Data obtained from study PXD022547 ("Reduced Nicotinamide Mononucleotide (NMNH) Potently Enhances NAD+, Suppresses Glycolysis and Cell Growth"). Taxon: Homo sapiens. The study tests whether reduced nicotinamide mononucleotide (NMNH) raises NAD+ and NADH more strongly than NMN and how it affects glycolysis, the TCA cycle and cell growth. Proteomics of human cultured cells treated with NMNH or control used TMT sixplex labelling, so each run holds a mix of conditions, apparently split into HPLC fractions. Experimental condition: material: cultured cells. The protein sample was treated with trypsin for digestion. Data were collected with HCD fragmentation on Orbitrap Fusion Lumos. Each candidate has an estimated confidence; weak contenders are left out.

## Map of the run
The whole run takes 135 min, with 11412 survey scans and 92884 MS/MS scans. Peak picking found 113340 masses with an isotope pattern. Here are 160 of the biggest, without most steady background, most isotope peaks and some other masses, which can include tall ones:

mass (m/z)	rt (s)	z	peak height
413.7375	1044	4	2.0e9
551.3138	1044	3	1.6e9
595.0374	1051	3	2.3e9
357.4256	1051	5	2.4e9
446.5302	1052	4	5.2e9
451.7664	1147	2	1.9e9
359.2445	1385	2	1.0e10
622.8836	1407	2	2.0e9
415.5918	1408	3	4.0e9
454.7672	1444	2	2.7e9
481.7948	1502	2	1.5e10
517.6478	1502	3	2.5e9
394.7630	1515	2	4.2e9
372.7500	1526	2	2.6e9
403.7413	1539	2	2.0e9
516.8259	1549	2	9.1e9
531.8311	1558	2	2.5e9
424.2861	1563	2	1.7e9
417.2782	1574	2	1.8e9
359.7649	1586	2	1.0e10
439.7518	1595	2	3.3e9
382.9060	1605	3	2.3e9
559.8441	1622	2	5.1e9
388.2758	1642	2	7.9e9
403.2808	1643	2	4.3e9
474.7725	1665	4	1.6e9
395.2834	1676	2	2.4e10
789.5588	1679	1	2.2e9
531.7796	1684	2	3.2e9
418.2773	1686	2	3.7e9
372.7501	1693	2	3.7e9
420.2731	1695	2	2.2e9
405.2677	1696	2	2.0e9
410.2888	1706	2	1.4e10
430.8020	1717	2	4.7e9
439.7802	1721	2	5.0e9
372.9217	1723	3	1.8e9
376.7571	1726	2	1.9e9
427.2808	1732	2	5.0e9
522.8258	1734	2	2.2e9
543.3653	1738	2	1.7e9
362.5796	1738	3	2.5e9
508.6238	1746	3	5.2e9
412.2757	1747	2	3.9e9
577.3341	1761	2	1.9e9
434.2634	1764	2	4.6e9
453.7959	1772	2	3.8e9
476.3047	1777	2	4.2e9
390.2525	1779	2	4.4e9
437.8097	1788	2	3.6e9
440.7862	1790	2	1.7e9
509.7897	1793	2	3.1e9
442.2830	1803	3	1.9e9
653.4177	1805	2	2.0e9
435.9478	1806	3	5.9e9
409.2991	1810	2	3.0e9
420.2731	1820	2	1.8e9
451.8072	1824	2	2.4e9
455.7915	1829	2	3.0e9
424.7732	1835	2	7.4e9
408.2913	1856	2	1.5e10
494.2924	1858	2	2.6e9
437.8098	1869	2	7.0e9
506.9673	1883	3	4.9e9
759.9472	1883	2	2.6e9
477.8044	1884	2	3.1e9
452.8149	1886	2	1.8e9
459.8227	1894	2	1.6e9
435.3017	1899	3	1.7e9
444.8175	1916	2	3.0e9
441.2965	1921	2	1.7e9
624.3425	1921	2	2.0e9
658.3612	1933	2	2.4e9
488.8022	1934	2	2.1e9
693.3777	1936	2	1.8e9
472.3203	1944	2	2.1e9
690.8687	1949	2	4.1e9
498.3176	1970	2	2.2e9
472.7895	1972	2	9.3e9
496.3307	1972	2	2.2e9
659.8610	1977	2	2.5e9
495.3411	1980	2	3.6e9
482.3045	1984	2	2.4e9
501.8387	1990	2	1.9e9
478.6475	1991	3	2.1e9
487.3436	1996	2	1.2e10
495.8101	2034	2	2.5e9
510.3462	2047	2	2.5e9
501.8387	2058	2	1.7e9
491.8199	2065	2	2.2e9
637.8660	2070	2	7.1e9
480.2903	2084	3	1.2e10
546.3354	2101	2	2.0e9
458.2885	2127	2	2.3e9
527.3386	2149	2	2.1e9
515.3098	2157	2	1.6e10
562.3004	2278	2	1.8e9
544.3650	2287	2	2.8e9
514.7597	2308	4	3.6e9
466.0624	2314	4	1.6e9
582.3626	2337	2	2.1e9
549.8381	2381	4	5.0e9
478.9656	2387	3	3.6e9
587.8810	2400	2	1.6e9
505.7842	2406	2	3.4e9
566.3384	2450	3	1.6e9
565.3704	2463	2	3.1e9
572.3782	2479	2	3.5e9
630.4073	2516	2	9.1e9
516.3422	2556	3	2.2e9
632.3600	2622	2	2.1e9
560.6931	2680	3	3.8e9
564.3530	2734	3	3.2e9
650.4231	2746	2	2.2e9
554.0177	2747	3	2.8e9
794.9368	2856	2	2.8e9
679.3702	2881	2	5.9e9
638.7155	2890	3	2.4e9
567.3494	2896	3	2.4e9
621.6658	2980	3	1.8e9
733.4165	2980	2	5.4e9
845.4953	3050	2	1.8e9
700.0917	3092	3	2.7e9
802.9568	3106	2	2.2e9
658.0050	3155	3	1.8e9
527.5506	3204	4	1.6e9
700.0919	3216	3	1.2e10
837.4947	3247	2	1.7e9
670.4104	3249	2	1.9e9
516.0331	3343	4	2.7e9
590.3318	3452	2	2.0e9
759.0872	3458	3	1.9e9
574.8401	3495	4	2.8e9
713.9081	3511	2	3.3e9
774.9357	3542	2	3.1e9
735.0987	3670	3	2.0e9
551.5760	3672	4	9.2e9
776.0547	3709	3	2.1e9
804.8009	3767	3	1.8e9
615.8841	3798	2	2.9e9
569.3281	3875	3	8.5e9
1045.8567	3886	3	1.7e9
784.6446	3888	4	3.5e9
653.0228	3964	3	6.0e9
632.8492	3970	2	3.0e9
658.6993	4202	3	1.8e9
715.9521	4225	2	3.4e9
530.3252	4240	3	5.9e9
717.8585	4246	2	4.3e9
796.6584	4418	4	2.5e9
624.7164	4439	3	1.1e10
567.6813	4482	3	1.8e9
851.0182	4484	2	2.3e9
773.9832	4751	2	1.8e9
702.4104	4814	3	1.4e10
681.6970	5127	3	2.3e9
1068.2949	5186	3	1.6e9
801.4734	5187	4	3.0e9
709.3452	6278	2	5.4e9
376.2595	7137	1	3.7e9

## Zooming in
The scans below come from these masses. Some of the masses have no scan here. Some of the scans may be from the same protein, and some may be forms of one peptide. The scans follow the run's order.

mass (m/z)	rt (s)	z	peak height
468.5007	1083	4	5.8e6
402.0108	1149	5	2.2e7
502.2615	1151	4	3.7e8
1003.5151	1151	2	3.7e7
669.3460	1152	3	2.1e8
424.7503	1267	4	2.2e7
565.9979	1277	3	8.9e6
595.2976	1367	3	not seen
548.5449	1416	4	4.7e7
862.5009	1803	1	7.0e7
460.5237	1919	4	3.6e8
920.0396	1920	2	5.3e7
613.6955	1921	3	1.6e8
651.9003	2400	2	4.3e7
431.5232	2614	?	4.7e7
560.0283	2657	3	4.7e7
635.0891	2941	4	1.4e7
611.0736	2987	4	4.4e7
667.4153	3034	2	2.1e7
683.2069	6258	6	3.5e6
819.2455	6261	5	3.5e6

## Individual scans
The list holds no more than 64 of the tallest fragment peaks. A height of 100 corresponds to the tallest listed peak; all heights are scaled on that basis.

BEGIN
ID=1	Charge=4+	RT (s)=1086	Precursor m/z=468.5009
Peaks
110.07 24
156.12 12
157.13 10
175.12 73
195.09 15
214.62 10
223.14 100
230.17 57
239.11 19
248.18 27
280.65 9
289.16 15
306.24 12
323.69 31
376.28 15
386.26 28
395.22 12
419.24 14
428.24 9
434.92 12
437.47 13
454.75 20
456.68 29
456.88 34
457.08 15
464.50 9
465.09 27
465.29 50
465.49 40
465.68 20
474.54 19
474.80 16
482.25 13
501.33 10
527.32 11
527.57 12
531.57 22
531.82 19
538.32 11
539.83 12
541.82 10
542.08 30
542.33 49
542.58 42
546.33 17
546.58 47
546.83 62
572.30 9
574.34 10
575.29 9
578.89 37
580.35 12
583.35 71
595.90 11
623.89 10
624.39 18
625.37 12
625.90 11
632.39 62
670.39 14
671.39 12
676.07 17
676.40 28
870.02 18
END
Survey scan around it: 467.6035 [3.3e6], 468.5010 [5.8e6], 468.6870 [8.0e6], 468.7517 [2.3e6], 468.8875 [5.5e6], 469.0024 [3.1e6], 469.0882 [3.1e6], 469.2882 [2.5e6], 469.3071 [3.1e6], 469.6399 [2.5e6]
Fragment assignments: 110.07 immonium H, 175.12 y1, 230.17 cleaved tag, 323.69 y5^2+, 419.24 y3, 454.75 b6^2+, 482.25 y8^2+, 575.29 y10^2+
Leading candidate: (+229.16)-RQHAADTSEARPFR 90%
Protein: SPATS2-like protein (SPATS2L, Q9NUQ6)

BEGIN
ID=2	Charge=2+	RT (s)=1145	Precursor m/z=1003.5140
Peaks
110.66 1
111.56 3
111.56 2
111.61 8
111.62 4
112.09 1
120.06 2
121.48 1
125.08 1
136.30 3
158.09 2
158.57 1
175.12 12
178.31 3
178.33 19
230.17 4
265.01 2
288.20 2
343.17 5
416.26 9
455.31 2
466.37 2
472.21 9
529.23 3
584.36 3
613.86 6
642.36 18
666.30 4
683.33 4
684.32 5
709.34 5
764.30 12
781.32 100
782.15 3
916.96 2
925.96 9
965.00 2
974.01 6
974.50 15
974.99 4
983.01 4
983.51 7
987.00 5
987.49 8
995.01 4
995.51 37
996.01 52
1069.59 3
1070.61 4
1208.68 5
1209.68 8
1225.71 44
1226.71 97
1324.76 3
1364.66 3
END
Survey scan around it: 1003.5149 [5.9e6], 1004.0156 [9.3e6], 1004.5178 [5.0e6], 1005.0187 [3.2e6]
Fragment assignments: 112.09 immonium R-17, 158.09 y1-17, 175.12 y1, 230.17 cleaved tag, 288.20 y2, 343.17 b3, 416.26 y3, 472.21 b4, 529.23 b5, 584.36 internal-PK(+229.16)E, 642.36 y5, 666.30 b6, 764.30 b7-17, 781.32 b7, 995.01 precursor-17^2+, 1208.68 y8-17, 1225.71 y8
Leading candidate: RGEEGHDPK(+229.16)EPEQLR 99%
Protein: Heterogeneous nuclear ribonucleoprotein A3 (HNRNPA3, P51991)

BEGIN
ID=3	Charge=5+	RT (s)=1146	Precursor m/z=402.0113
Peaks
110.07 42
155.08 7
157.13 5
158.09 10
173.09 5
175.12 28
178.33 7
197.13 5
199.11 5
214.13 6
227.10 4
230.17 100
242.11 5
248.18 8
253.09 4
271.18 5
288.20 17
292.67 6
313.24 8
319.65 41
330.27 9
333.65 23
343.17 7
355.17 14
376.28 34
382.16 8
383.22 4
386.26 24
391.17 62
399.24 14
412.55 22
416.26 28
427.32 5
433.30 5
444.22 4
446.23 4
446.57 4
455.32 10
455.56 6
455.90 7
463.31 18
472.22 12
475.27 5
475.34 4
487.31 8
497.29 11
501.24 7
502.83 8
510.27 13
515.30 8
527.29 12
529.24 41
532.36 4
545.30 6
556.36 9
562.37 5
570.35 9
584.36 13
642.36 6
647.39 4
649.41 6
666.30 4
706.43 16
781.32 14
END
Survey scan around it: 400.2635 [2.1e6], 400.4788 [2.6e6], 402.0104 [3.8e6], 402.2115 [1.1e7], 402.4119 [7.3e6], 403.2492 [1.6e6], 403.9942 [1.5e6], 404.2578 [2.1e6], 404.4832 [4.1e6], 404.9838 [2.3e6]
The same neutral mass as scan 2, in a different charge state and at about the same time. Shared peaks include that scan's b4, b5, b6, b7, y1, y2, y3 and y5.
Fragment assignments: 110.07 immonium H, 158.09 y1-17, 175.12 y1, 199.11 internal-EP-28, 214.13 b2, 227.10 internal-EP, 230.17 cleaved tag, 253.09 internal-HD, 271.18 y2-17, 288.20 y2, 333.65 b6^2+, 343.17 b3, 382.16 b7-18^2+, 391.17 b7^2+, 399.24 y3-17, 412.55 b9^3+, 416.26 y3, 427.32 internal-PK(+229.16)-28, 444.22 a4, 455.32 internal-PK(+229.16), 455.56 b10^3+, 455.90 b10^3+ isotope, 472.22 b4, 487.31 internal-K(+229.16)E, 501.24 a5, 527.29 y4-18, 529.24 b5, 545.30 y4, 570.35 internal-DPK(+229.16), 584.36 internal-PK(+229.16)E, 642.36 y5, 666.30 b6, 781.32 b7
Leading candidate: RGEEGHDPK(+229.16)EPEQLR 99%
Protein: Heterogeneous nuclear ribonucleoprotein A3 (HNRNPA3, P51991)

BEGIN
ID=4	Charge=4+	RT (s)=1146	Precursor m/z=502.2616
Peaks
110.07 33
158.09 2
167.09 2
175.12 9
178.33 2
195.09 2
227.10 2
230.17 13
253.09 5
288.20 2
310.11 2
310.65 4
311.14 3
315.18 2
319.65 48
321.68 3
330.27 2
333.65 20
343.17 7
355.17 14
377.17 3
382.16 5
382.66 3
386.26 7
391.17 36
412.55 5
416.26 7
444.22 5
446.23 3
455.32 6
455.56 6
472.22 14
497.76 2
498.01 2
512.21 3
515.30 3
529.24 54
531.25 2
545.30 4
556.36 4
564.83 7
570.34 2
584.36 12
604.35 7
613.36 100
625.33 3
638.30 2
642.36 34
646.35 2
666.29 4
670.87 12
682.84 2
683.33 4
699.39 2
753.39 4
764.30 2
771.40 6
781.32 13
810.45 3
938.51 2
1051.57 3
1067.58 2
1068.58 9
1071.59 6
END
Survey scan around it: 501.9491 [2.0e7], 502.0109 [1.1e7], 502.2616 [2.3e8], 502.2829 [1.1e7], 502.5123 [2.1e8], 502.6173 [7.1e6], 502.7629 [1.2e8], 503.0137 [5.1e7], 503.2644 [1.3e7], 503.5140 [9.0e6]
Same neutral mass as scan 3, in a different charge state and at about the same time. Shared peaks include that scan's b7^2+, b9^3+, b10^3+, y1, y2, y3, y4 and y5.
Fragment assignments: 110.07 immonium H, 158.09 y1-17, 167.09 internal-GH-28, 175.12 y1, 195.09 internal-GH, 227.10 internal-EP, 230.17 cleaved tag, 253.09 internal-HD, 288.20 y2, 310.11 internal-GHD, 315.18 a3, 321.68 y5^2+, 333.65 b6^2+, 343.17 b3, 382.16 b7-18^2+, 391.17 b7^2+, 412.55 b9^3+, 416.26 y3, 444.22 a4, 455.32 internal-PK(+229.16), 455.56 b10^3+, 472.22 b4, 497.76 precursor-18^4+, 498.01 precursor-17^4+, 512.21 b5-17, 529.24 b5, 545.30 y4, 564.83 y7^2+, 570.34 internal-DPK(+229.16), 584.36 internal-PK(+229.16)E, 604.35 y8-18^2+, 613.36 y8^2+, 625.33 y5-17, 638.30 a6, 642.36 y5, 666.29 b6, 670.87 y9^2+, 682.84 b10^2+, 699.39 internal-DPK(+229.16)E, 753.39 y6-18, 764.30 b7-17, 771.40 y6, 781.32 b7, 810.45 internal-PK(+229.16)EPE, 938.51 internal-PK(+229.16)EPEQ
Leading candidate: RGEEGHDPK(+229.16)EPEQLR 99%
Protein: Heterogeneous nuclear ribonucleoprotein A3 (HNRNPA3, P51991)

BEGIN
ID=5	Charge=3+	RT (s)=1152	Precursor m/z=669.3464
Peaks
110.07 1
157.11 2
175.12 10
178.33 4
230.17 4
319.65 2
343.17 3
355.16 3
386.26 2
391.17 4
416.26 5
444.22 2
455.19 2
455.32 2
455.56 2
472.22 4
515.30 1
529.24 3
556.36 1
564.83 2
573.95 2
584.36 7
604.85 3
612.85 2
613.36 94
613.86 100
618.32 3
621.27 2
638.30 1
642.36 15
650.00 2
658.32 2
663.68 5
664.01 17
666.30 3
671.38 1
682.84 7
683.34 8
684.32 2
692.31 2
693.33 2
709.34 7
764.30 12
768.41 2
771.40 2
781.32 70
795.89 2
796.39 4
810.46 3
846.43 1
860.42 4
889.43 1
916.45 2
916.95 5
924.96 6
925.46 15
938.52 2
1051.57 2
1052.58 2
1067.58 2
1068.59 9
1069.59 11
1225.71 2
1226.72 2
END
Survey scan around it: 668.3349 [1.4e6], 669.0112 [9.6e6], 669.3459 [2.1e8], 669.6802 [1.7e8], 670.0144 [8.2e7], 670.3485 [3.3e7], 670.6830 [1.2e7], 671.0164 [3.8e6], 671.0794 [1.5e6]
Same neutral mass as scan 4, in a different charge state and at about the same time. Recurring here: scan 4's b7^2+, b10^2+, y1, y3, y5, y6, y7^2+ and y8^2+.
Fragment assignments: 110.07 immonium H, 157.11 y1-18, 175.12 y1, 230.17 cleaved tag, 343.17 b3, 355.16 internal-PEQ, 391.17 b7^2+, 416.26 y3, 444.22 a4, 455.19 b4-17, 455.32 internal-PK(+229.16), 472.22 b4, 529.24 b5, 564.83 y7^2+, 584.36 internal-PK(+229.16)E, 604.85 y8-17^2+, 613.36 y8^2+, 613.86 y8^2+ isotope, 618.32 b9^2+, 638.30 a6, 642.36 y5, 663.68 precursor-17^3+, 666.30 b6, 682.84 b10^2+, 683.34 b10^2+ isotope, 764.30 b7-17, 771.40 y6, 781.32 b7, 795.89 b12^2+, 810.46 internal-PK(+229.16)EPE, 916.95 y14-17^2+, 925.46 y14^2+, 938.52 internal-PK(+229.16)EPEQ, 1225.71 y8, 1226.72 y8 isotope
Leading candidate: RGEEGHDPK(+229.16)EPEQLR 99%
Protein: Heterogeneous nuclear ribonucleoprotein A3 (HNRNPA3, P51991)

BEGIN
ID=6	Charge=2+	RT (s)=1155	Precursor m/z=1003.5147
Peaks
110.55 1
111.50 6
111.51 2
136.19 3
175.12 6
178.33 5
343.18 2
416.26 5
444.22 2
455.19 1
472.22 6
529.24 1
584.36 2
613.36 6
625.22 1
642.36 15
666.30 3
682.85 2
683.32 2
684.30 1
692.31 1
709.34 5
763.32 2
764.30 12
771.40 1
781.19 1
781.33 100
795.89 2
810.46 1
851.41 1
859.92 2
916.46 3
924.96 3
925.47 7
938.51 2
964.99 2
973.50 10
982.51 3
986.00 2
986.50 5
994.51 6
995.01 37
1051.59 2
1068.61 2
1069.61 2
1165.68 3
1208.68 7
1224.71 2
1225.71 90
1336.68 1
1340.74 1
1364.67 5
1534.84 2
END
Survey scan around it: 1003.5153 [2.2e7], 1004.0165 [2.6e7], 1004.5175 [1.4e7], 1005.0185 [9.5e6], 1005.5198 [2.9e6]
Same precursor as scan 2 and at about the same time. The peaks in common include scan 2's b4, b5, b6, b7, y1, y3, y5 and y8.
Fragment assignments: 175.12 y1, 343.18 b3, 416.26 y3, 444.22 a4, 455.19 b4-17, 472.22 b4, 529.24 b5, 584.36 internal-PK(+229.16)E, 613.36 y8^2+, 642.36 y5, 666.30 b6, 682.85 b10^2+, 763.32 b7-18, 764.30 b7-17, 771.40 y6, 781.33 b7, 795.89 b12^2+, 810.46 internal-PK(+229.16)EPE, 851.41 b13-17^2+, 859.92 b13^2+, 916.46 b14^2+, 925.47 y14^2+, 994.51 precursor-18^2+, 995.01 precursor-17^2+, 1208.68 y8-17, 1225.71 y8, 1340.74 y9, 1364.67 b10, 1534.84 y11
Leading candidate: RGEEGHDPK(+229.16)EPEQLR 99%
Protein: Heterogeneous nuclear ribonucleoprotein A3 (HNRNPA3, P51991)

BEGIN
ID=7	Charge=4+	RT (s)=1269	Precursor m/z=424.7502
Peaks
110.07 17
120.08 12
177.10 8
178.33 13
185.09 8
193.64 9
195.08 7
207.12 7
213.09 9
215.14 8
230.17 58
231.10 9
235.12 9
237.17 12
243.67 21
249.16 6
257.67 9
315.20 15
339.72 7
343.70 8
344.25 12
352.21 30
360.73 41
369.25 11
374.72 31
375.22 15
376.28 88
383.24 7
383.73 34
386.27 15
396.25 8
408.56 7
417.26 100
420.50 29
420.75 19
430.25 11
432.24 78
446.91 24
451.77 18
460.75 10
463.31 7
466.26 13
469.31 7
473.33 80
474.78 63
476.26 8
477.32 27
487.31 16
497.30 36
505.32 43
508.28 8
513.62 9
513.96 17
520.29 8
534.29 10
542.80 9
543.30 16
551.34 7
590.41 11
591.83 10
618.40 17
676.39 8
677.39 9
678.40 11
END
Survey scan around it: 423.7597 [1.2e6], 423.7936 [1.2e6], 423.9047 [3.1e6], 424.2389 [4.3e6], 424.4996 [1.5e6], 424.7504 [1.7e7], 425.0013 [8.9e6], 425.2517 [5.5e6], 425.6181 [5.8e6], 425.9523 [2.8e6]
Fragment assignments: 110.07 immonium H, 120.08 immonium F, 193.64 b1^2+, 207.12 internal-PH-28, 230.17 cleaved tag, 235.12 internal-PH, 237.17 y2^2+, 249.16 b2-17^2+, 257.67 b2^2+, 374.72 b4^2+, 376.28 y1, 386.27 b1, 408.56 b8^3+, 417.26 y5^2+, 420.50 precursor-17^4+, 420.75 precursor-17^4+ isotope, 432.24 b5^2+, 460.75 b6^2+, 466.26 y6-17^2+, 473.33 y2, 474.78 y6^2+, 497.30 b2-17, 534.29 b7^2+, 543.30 y7^2+, 591.83 y8^2+
Leading candidate: (+229.16)-RQPHN(+0.98)GFRPK(+229.16) 99%
Protein: SPATS2-like protein (SPATS2L, Q9NUQ6)

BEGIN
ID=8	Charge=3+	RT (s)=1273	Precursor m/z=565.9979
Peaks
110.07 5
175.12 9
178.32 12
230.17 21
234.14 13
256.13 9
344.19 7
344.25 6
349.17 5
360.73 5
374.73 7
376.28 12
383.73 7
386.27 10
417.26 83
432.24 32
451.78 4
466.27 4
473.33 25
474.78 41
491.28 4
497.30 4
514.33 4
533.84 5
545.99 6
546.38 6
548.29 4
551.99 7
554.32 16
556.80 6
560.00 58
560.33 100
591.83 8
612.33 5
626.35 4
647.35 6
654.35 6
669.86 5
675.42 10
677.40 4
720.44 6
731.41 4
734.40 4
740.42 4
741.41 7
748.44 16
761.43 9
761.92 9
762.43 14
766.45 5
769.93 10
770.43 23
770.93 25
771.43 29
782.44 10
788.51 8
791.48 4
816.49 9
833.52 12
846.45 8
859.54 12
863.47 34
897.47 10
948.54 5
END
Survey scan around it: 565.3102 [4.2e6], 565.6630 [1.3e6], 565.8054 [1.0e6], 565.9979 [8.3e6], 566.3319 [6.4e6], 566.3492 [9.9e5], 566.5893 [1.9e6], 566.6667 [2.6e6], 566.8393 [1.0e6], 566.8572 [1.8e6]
Same neutral mass as scan 7, in a different charge state and at about the same time. Recurring here: scan 7's b1, b4^2+, b5^2+, y1, y2, y5^2+, y6^2+ and y8^2+.
Fragment assignments: 110.07 immonium H, 230.17 cleaved tag, 374.73 b4^2+, 376.28 y1, 386.27 b1, 417.26 y5^2+, 432.24 b5^2+, 466.27 y6-17^2+, 473.33 y2, 474.78 y6^2+, 497.30 b2-17, 514.33 b2, 560.00 precursor-18^3+, 560.33 precursor-17^3+, 591.83 y8^2+, 612.33 b8^2+, 647.35 y9-17^2+, 731.41 b4-17, 748.44 b4, 816.49 y5-17, 833.52 y5, 846.45 b5-17, 863.47 b5, 948.54 y6
Leading candidate: (+229.16)-RQPHN(+0.98)GFRPK(+229.16) 98%
Protein: SPATS2-like protein (SPATS2L, Q9NUQ6)

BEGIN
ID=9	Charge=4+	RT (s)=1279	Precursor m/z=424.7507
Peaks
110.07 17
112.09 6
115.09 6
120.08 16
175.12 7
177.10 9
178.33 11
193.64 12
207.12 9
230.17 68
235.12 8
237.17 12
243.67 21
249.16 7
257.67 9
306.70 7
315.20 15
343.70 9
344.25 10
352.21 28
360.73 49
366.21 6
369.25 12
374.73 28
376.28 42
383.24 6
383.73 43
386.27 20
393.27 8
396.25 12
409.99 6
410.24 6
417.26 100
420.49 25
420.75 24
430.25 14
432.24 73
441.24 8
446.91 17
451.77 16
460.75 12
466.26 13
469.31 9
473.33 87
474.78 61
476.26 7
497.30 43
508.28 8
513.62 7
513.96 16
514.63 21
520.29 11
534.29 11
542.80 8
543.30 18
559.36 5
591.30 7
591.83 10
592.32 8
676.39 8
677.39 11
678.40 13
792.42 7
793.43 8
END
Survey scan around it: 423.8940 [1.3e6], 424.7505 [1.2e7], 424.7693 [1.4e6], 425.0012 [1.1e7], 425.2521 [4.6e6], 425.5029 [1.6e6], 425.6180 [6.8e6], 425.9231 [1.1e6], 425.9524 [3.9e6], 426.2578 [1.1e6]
Same neutral mass as scan 8, at another charge and at about the same time. The peaks in common include that scan's b1, b4^2+, b5^2+, y1, y2, y5^2+, y6^2+ and y8^2+.
Fragment assignments: 110.07 immonium H, 112.09 immonium R-17, 120.08 immonium F, 193.64 b1^2+, 207.12 internal-PH-28, 230.17 cleaved tag, 235.12 internal-PH, 237.17 y2^2+, 249.16 b2-17^2+, 257.67 b2^2+, 306.70 y3-17^2+, 366.21 b4-17^2+, 374.73 b4^2+, 376.28 y1, 386.27 b1, 417.26 y5^2+, 420.49 precursor-17^4+, 420.75 precursor-17^4+ isotope, 432.24 b5^2+, 460.75 b6^2+, 466.26 y6-17^2+, 473.33 y2, 474.78 y6^2+, 497.30 b2-17, 534.29 b7^2+, 543.30 y7^2+, 591.83 y8^2+
Leading candidate: (+229.16)-RQPHN(+0.98)GFRPK(+229.16) 99%
Protein: SPATS2-like protein (SPATS2L, Q9NUQ6)

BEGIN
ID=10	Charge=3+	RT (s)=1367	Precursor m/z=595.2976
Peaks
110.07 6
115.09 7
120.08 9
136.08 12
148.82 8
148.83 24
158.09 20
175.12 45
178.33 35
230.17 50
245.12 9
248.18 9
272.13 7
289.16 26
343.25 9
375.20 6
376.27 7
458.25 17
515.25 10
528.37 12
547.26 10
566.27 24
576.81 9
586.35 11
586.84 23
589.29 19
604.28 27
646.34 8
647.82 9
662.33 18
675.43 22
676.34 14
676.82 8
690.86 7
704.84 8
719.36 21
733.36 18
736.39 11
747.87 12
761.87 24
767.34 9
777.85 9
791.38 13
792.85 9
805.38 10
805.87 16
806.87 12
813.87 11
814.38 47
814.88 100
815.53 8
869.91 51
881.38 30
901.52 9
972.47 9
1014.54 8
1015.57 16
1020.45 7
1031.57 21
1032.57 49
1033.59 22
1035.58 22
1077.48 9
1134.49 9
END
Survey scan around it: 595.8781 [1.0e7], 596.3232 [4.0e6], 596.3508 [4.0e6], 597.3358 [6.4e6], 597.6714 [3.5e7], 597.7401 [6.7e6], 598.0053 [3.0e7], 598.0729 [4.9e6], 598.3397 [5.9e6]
Fragment assignments: 120.08 immonium F, 136.08 immonium Y, 158.09 y1-17, 175.12 y1, 230.17 cleaved tag, 245.12 y2-17, 458.25 b3, 547.26 y7, 589.29 precursor-18^3+, 604.28 y8, 647.82 b12^2+, 662.33 b5, 676.34 b13^2+, 704.84 b14^2+, 719.36 b6, 733.36 b15^2+, 761.87 b16^2+, 767.34 y9, 805.38 b17^2+, 881.38 y11
Leading candidate: (+229.16)-GGNFGGR(+28.03)GGYGGGGGGSR 85%
Protein: Heterogeneous nuclear ribonucleoprotein A3 (HNRNPA3, P51991)

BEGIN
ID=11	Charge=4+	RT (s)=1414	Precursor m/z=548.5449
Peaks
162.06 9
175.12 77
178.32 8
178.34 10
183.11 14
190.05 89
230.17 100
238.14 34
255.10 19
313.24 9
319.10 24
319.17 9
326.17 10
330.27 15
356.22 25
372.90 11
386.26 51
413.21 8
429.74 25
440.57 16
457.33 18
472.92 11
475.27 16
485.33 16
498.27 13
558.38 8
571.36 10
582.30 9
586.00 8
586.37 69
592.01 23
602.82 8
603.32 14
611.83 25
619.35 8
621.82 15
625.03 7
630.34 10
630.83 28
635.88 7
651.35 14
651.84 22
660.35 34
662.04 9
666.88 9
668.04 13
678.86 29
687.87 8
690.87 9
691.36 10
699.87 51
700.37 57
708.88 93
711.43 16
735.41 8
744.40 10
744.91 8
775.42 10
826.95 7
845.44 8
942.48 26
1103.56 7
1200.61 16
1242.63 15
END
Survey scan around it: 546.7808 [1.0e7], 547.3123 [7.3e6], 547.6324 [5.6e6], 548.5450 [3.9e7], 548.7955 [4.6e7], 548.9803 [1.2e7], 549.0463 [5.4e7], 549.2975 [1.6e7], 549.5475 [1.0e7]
Fragment assignments: 162.06 a1, 175.12 y1, 190.05 b1, 230.17 cleaved tag, 238.14 y4^2+, 255.10 b2-64, 319.10 b2, 440.57 y12^3+, 457.33 internal-VK(+229.16), 472.92 y13^3+, 475.27 y4, 586.37 internal-EVK(+229.16), 592.01 y14^3+, 602.82 y11-18^2+, 603.32 y11-17^2+, 611.83 y11^2+, 625.03 y15^3+, 651.35 y12-18^2+, 651.84 y12-17^2+, 660.35 y12^2+, 668.04 y16^3+, 699.87 y13-18^2+, 700.37 y13-17^2+, 708.88 y13^2+, 711.43 b4-64, 744.40 b11-17^2+, 775.42 b4
Leading candidate: (+42.01)-M(+15.99)EVK(+229.16)PPPGRPQPDSGRR 99%
Protein: Heterogeneous nuclear ribonucleoprotein A3 (HNRNPA3, P51991)

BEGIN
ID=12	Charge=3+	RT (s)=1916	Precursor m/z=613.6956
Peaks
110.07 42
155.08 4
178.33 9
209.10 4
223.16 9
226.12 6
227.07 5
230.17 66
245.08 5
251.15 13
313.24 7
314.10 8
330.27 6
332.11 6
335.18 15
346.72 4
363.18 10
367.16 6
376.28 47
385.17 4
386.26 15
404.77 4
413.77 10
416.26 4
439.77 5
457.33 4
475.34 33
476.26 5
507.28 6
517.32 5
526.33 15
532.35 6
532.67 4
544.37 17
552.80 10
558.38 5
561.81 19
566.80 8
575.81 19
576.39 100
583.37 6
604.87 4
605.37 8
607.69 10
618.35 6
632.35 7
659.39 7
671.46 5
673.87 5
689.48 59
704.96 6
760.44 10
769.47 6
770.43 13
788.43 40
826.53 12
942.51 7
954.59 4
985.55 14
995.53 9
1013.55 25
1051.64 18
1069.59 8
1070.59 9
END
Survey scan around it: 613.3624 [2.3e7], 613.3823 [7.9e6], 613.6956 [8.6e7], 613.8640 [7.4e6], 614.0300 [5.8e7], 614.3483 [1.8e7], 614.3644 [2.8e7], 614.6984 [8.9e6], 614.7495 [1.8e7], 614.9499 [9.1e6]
Fragment assignments: 110.07 immonium H, 155.08 internal-PG, 209.10 internal-AH, 223.16 internal-HL-28, 226.12 internal-PGA, 227.07 b2-18, 230.17 cleaved tag, 245.08 b2, 251.15 internal-HL, 314.10 b3-18, 332.11 b3, 363.18 internal-PGAH, 376.28 y1, 404.77 y5-18^2+, 413.77 y5^2+, 457.33 y2-18, 475.34 y2, 476.26 internal-PGAHL, 507.28 b8^2+, 517.32 y8-18^2+, 526.33 y8^2+, 544.37 internal-SVK(+229.16), 558.38 y3-18, 566.80 b9-18^2+, 575.81 b9^2+, 576.39 y3, 583.37 internal-K(+229.16)PGA, 607.69 precursor-18^3+, 632.35 b10^2+, 659.39 internal-DSVK(+229.16), 671.46 y4-18, 673.87 b11-18^2+, 689.48 y4, 704.96 y9^2+, 760.44 a5, 770.43 b5-18, 788.43 b5, 826.53 y5, 942.51 b7, 954.59 y7, 985.55 a8, 995.53 b8-18, 1013.55 b8, 1051.64 y8
Leading candidate: EDSVK(+229.16)PGAHLTVK(+229.16) 99%
Protein: Heterogeneous nuclear ribonucleoprotein A3 (HNRNPA3, P51991)

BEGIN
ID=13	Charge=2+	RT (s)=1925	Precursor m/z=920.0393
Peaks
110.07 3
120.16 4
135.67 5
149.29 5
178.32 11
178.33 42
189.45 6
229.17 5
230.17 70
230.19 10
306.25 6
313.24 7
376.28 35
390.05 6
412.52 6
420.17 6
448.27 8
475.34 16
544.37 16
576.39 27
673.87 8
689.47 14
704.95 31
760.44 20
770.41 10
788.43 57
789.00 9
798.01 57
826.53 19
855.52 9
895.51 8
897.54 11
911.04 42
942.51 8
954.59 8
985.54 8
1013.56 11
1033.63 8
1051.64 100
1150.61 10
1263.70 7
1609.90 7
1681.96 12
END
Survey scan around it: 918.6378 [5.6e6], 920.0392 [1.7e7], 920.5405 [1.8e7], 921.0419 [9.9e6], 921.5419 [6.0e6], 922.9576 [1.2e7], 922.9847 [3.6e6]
The same neutral mass as scan 12, in a different charge state and at about the same time. Shared peaks include that scan's y1, y2, y3, y4, y5, y7, y8 and y9^2+.
Fragment assignments: 110.07 immonium H, 230.17 cleaved tag, 376.28 y1, 475.34 y2, 544.37 internal-SVK(+229.16), 576.39 y3, 673.87 b11-18^2+, 689.47 y4, 704.95 y9^2+, 760.44 a5, 770.41 b5-18, 788.43 b5, 789.00 y11-18^2+, 798.01 y11^2+, 826.53 y5, 855.52 y12^2+, 911.04 precursor-18^2+, 942.51 b7, 954.59 y7, 1013.56 b8, 1033.63 y8-18, 1051.64 y8, 1150.61 b9, 1263.70 b10
Leading candidate: EDSVK(+229.16)PGAHLTVK(+229.16) 99%
Protein: Heterogeneous nuclear ribonucleoprotein A3 (HNRNPA3, P51991)

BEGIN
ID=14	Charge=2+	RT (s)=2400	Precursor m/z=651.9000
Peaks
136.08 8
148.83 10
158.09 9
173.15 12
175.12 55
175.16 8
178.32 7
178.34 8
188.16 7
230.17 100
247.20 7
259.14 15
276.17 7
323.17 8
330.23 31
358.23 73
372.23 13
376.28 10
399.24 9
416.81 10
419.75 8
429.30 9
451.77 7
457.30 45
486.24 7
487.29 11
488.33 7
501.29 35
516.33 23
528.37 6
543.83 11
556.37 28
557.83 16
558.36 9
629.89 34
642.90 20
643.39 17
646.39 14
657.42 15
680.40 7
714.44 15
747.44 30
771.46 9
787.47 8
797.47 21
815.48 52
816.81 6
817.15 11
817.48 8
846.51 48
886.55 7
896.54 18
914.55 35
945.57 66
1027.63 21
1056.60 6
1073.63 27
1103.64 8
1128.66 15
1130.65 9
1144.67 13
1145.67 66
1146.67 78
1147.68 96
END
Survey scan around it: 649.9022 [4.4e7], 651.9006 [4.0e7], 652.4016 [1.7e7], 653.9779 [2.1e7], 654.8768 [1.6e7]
Fragment assignments: 158.09 y1-17, 175.12 y1, 230.17 cleaved tag, 259.14 y2-17, 276.17 y2, 330.23 a1, 358.23 b1, 372.23 y3-17, 429.30 a2, 457.30 b2, 528.37 a3, 556.37 b3, 642.90 precursor-18^2+, 643.39 precursor-17^2+, 646.39 y6, 657.42 b4, 714.44 b5, 747.44 y7, 797.47 b6-18, 815.48 b6, 846.51 y8, 896.54 b7-18, 914.55 b7, 945.57 y9, 1027.63 b8
Leading candidate: (+229.16)-QVVTGTVLTR 99%
Protein: Protein ELYS (AHCTF1, Q8WYP5)

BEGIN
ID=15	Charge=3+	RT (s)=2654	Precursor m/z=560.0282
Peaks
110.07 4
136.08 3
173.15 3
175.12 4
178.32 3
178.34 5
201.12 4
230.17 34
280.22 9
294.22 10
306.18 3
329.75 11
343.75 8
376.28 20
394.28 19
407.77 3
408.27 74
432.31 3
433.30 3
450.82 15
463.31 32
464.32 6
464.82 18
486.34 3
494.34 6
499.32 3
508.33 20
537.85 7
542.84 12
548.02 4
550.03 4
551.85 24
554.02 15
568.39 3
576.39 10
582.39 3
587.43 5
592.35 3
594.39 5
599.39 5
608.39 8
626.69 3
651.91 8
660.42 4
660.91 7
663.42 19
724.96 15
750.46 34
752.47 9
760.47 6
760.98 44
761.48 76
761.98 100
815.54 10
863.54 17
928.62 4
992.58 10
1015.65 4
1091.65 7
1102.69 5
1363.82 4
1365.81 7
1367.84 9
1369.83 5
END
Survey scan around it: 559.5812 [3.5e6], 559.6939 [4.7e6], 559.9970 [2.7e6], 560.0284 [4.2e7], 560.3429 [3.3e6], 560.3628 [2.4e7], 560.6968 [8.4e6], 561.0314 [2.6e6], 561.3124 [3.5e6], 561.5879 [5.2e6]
Fragment assignments: 201.12 internal-IS, 230.17 cleaved tag, 294.22 b1^2+, 343.75 b2^2+, 376.28 y1, 408.27 b3^2+, 463.31 y2, 464.82 b4^2+, 499.32 b5-18^2+, 508.33 b5^2+, 542.84 b6-18^2+, 551.85 b6^2+, 554.02 precursor-18^3+, 576.39 y3, 587.43 b1, 599.39 b7-18^2+, 608.39 b7^2+, 651.91 b8^2+, 663.42 y4, 750.46 y5, 815.54 b3, 863.54 y6, 928.62 b4, 992.58 y7, 1015.65 b5, 1091.65 y8, 1102.69 b6
Leading candidate: (+229.16)-K(+229.16)VEISSLSK(+229.16) 99%
Protein: Golgin subfamily A member 4 (GOLGA4, Q13439)

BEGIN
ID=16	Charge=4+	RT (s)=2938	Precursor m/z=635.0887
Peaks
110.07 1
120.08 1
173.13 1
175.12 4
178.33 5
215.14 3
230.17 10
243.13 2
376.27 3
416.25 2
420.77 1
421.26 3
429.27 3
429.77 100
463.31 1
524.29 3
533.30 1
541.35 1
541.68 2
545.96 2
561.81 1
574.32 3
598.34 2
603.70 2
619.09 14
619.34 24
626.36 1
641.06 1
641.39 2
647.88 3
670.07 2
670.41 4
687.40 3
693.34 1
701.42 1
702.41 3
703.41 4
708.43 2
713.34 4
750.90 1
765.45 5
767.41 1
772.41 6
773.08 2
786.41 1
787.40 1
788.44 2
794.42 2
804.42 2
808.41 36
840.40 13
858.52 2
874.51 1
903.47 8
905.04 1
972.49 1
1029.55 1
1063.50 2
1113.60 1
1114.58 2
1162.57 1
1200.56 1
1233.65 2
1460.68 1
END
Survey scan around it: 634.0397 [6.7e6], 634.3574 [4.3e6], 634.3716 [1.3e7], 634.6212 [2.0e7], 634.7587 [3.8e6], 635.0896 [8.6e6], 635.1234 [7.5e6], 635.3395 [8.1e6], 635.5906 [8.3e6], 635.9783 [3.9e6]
Fragment assignments: 175.12 y1, 215.14 internal-TL, 230.17 cleaved tag, 416.25 b1, 420.77 y5-18^2+, 421.26 y5-17^2+, 429.77 y5^2+, 574.32 b3, 619.09 precursor-64^4+, 619.34 precursor-64^4+ isotope, 687.40 b4, 788.44 b5, 840.40 b12^2+, 858.52 y5, 903.47 b6, 1063.50 b7, 1162.57 b8
Leading candidate: (+229.16)-WGTLTDC(+57.02)VVM(+15.99)RDPQTK(+229.16)R 99%
Protein: Heterogeneous nuclear ribonucleoprotein A3 (HNRNPA3, P51991)

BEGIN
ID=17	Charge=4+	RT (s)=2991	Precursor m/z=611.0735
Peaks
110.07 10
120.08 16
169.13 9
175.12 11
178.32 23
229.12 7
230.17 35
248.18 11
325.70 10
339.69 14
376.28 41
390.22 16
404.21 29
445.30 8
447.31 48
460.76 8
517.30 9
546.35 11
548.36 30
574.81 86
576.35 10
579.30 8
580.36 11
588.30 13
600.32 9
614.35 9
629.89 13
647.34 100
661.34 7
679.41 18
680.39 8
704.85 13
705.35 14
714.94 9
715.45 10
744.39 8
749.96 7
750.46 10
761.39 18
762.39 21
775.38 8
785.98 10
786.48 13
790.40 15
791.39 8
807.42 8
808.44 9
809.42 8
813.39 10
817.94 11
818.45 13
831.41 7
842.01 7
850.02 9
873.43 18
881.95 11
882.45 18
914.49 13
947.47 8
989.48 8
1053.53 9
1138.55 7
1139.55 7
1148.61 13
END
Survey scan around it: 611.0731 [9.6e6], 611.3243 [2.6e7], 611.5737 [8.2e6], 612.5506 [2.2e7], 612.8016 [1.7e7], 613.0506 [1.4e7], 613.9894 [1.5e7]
Fragment assignments: 229.12 internal-LD, 230.17 cleaved tag, 339.69 b3^2+, 376.28 y1, 404.21 b4^2+, 447.31 y2, 460.76 b5^2+, 517.30 b6^2+, 548.36 y3, 574.81 b7^2+, 588.30 b12^3+, 647.34 y9^2+, 661.34 b3-17, 679.41 y4, 704.85 y10^2+, 705.35 y10^2+ isotope, 744.39 b10-17^2+, 761.39 y11^2+, 790.40 b4-17, 807.42 b4, 808.44 y5, 809.42 y12-17^2+, 817.94 y12^2+, 818.45 y12^2+ isotope, 873.43 b12-17^2+, 881.95 b12^2+, 882.45 y13^2+, 947.47 b13^2+, 989.48 b14-17^2+, 1148.61 b7
Leading candidate: (+229.16)-RYEEILDAREEEMTAK(+229.16) 99%
Protein: Golgin subfamily A member 4 (GOLGA4, Q13439)

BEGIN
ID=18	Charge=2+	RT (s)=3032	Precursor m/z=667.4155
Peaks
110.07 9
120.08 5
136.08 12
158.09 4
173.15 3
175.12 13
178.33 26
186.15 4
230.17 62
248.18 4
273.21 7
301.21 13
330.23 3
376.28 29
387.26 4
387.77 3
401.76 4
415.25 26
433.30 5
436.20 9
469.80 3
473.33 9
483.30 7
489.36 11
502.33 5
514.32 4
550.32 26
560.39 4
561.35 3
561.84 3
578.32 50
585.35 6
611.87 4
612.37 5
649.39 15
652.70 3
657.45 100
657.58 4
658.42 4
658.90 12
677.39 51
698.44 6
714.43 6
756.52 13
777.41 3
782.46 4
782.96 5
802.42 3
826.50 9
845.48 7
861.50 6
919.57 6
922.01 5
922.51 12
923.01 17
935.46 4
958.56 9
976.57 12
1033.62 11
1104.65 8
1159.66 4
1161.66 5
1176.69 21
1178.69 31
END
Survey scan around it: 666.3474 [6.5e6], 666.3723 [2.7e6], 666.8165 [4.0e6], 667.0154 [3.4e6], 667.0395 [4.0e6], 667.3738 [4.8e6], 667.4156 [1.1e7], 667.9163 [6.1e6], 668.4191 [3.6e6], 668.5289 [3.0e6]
Fragment assignments: 136.08 immonium Y, 230.17 cleaved tag, 273.21 a1, 301.21 b1, 376.28 y1, 387.26 a2, 415.25 b2, 489.36 y2, 550.32 a3, 578.32 b3, 649.39 a4, 657.45 y4, 658.90 precursor-17^2+, 677.39 b4, 756.52 y5, 845.48 b6, 958.56 b7, 1033.62 y7
Leading candidate: (+229.16)-ANYVPALK(+229.16) 99%
Protein: Protein ELYS (AHCTF1, Q8WYP5)

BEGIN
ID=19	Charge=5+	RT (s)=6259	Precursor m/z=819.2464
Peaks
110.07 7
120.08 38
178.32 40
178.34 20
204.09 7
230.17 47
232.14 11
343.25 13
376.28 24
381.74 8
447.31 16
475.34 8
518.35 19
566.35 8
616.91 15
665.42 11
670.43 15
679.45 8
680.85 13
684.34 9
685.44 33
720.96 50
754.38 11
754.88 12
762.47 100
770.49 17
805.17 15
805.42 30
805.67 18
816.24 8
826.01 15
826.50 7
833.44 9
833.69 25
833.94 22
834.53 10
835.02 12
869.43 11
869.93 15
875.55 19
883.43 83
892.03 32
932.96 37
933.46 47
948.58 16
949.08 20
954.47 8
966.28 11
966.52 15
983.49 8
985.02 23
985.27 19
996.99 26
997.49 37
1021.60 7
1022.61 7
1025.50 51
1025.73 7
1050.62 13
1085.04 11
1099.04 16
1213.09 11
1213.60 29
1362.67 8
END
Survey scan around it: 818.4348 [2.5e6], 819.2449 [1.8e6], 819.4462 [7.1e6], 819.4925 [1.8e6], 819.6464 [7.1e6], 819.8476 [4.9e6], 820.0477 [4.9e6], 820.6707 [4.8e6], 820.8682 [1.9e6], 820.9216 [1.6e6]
Fragment assignments: 110.07 immonium H, 120.08 immonium F, 230.17 cleaved tag, 343.25 b1, 376.28 y1, 381.74 y5^2+, 447.31 y2, 518.35 y3, 616.91 y7^2+, 665.42 y4, 670.43 b4, 679.45 internal-AHK(+229.16)L, 680.85 b10^2+, 685.44 y8^2+, 720.96 y9^2+, 754.38 b11^2+, 754.88 b11^2+ isotope, 762.47 y5, 770.49 y10^2+, 826.01 y11-17^2+, 875.55 y6, 883.43 b13^2+, 892.03 y12^2+, 932.96 b14^2+, 933.46 b14^2+ isotope, 948.58 y13^2+, 949.08 y13^2+ isotope, 996.99 b15^2+, 997.49 b15^2+ isotope, 1025.50 b16^2+, 1050.62 y15^2+, 1099.04 b17^2+, 1213.09 b19^2+, 1213.60 b19^2+ isotope
Leading candidate: (+229.16)-LVVEMGGRC(+57.02)EFEEVQGFLDQVAHK(+229.16)LPFAAK(+229.16) 99%
Protein: Large ribosomal subunit protein uL16m (MRPL16, Q9NX20)

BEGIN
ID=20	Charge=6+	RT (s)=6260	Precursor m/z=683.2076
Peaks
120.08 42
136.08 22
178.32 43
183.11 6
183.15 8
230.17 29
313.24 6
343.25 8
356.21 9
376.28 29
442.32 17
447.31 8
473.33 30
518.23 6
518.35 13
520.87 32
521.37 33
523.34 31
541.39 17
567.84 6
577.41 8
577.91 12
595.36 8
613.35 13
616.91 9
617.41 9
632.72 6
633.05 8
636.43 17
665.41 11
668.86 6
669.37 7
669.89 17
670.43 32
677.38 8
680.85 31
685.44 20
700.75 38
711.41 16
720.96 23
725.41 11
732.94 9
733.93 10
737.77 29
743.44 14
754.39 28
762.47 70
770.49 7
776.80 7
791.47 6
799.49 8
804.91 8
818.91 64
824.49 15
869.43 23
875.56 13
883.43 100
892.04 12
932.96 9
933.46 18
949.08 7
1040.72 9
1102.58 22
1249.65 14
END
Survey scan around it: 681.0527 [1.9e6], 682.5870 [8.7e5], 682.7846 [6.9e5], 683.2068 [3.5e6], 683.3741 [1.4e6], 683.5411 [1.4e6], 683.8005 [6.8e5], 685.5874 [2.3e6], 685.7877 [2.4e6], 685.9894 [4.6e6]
Fragment assignments: 120.08 immonium F, 230.17 cleaved tag, 343.25 b1, 376.28 y1, 442.32 b2, 447.31 y2, 518.35 y3, 541.39 b3, 616.91 y7^2+, 617.41 y7^2+ isotope, 632.72 y13^3+, 633.05 y13^3+ isotope, 665.41 y4, 680.85 b10^2+, 685.44 y8^2+, 700.75 y15^3+, 720.96 y9^2+, 743.44 y16^3+, 754.39 b11^2+, 762.47 y5, 770.49 y10^2+, 818.91 b12^2+, 875.56 y6, 883.43 b13^2+, 892.04 y12^2+, 932.96 b14^2+, 933.46 b14^2+ isotope
Leading candidate: (+229.16)-LVVEMGGRC(+57.02)EFEEVQGFLDQVAHK(+229.16)LPFAAK(+229.16) with an M+2 precursor 99%
Protein: Large ribosomal subunit protein uL16m (MRPL16, Q9NX20)

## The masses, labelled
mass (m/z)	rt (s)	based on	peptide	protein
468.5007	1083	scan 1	(+229.16)-RQHAADTSEARPFR	SPATS2L
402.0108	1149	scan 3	RGEEGHDPK(+229.16)EPEQLR	HNRNPA3
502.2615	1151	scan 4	RGEEGHDPK(+229.16)EPEQLR	HNRNPA3
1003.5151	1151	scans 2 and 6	RGEEGHDPK(+229.16)EPEQLR	HNRNPA3
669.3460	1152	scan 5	RGEEGHDPK(+229.16)EPEQLR	HNRNPA3
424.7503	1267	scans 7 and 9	(+229.16)-RQPHN(+0.98)GFRPK(+229.16)	SPATS2L
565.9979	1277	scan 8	(+229.16)-RQPHN(+0.98)GFRPK(+229.16)	SPATS2L
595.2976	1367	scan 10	(+229.16)-GGNFGGR(+28.03)GGYGGGGGGSR	HNRNPA3
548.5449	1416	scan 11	(+42.01)-M(+15.99)EVK(+229.16)PPPGRPQPDSGRR	HNRNPA3
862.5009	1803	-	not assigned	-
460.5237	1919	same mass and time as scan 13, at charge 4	EDSVK(+229.16)PGAHLTVK(+229.16)	HNRNPA3
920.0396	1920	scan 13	EDSVK(+229.16)PGAHLTVK(+229.16)	HNRNPA3
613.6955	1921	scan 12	EDSVK(+229.16)PGAHLTVK(+229.16)	HNRNPA3
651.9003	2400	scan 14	(+229.16)-QVVTGTVLTR	AHCTF1
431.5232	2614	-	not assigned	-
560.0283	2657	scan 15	(+229.16)-K(+229.16)VEISSLSK(+229.16)	GOLGA4
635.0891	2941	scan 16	(+229.16)-WGTLTDC(+57.02)VVM(+15.99)RDPQTK(+229.16)R	HNRNPA3
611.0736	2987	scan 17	(+229.16)-RYEEILDAREEEMTAK(+229.16)	GOLGA4
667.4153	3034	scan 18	(+229.16)-ANYVPALK(+229.16)	AHCTF1
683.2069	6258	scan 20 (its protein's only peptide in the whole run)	(+229.16)-LVVEMGGRC(+57.02)EFEEVQGFLDQVAHK(+229.16)LPFAAK(+229.16) with an M+2 precursor	MRPL16 (rests on one peptide)
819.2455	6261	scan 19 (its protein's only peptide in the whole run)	(+229.16)-LVVEMGGRC(+57.02)EFEEVQGFLDQVAHK(+229.16)LPFAAK(+229.16)	MRPL16 (rests on one peptide)

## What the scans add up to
- Scans 1, 7, 8 and 9: 2 peptides of SPATS2-like protein (SPATS2L, Q9NUQ6). These scans cover residues 473-482 and 511-524 of its 558 residues.
- Scans 2, 3, 4, 5, 6, 10, 11, 12, 13 and 16: 5 peptides of Heterogeneous nuclear ribonucleoprotein A3 (HNRNPA3, P51991). These scans cover residues 1-17, 21-35, 58-74, 114-126 and 240-257 of its 378 residues.
- Scans 14 and 18: 2 peptides of Protein ELYS (AHCTF1, Q8WYP5). These scans cover residues 962-969 and 1042-1051 of its 2266 residues.
- Scans 15 and 17: 2 peptides of Golgin subfamily A member 4 (GOLGA4, Q13439). These scans cover residues 1366-1374 and 2058-2073 of its 2230 residues.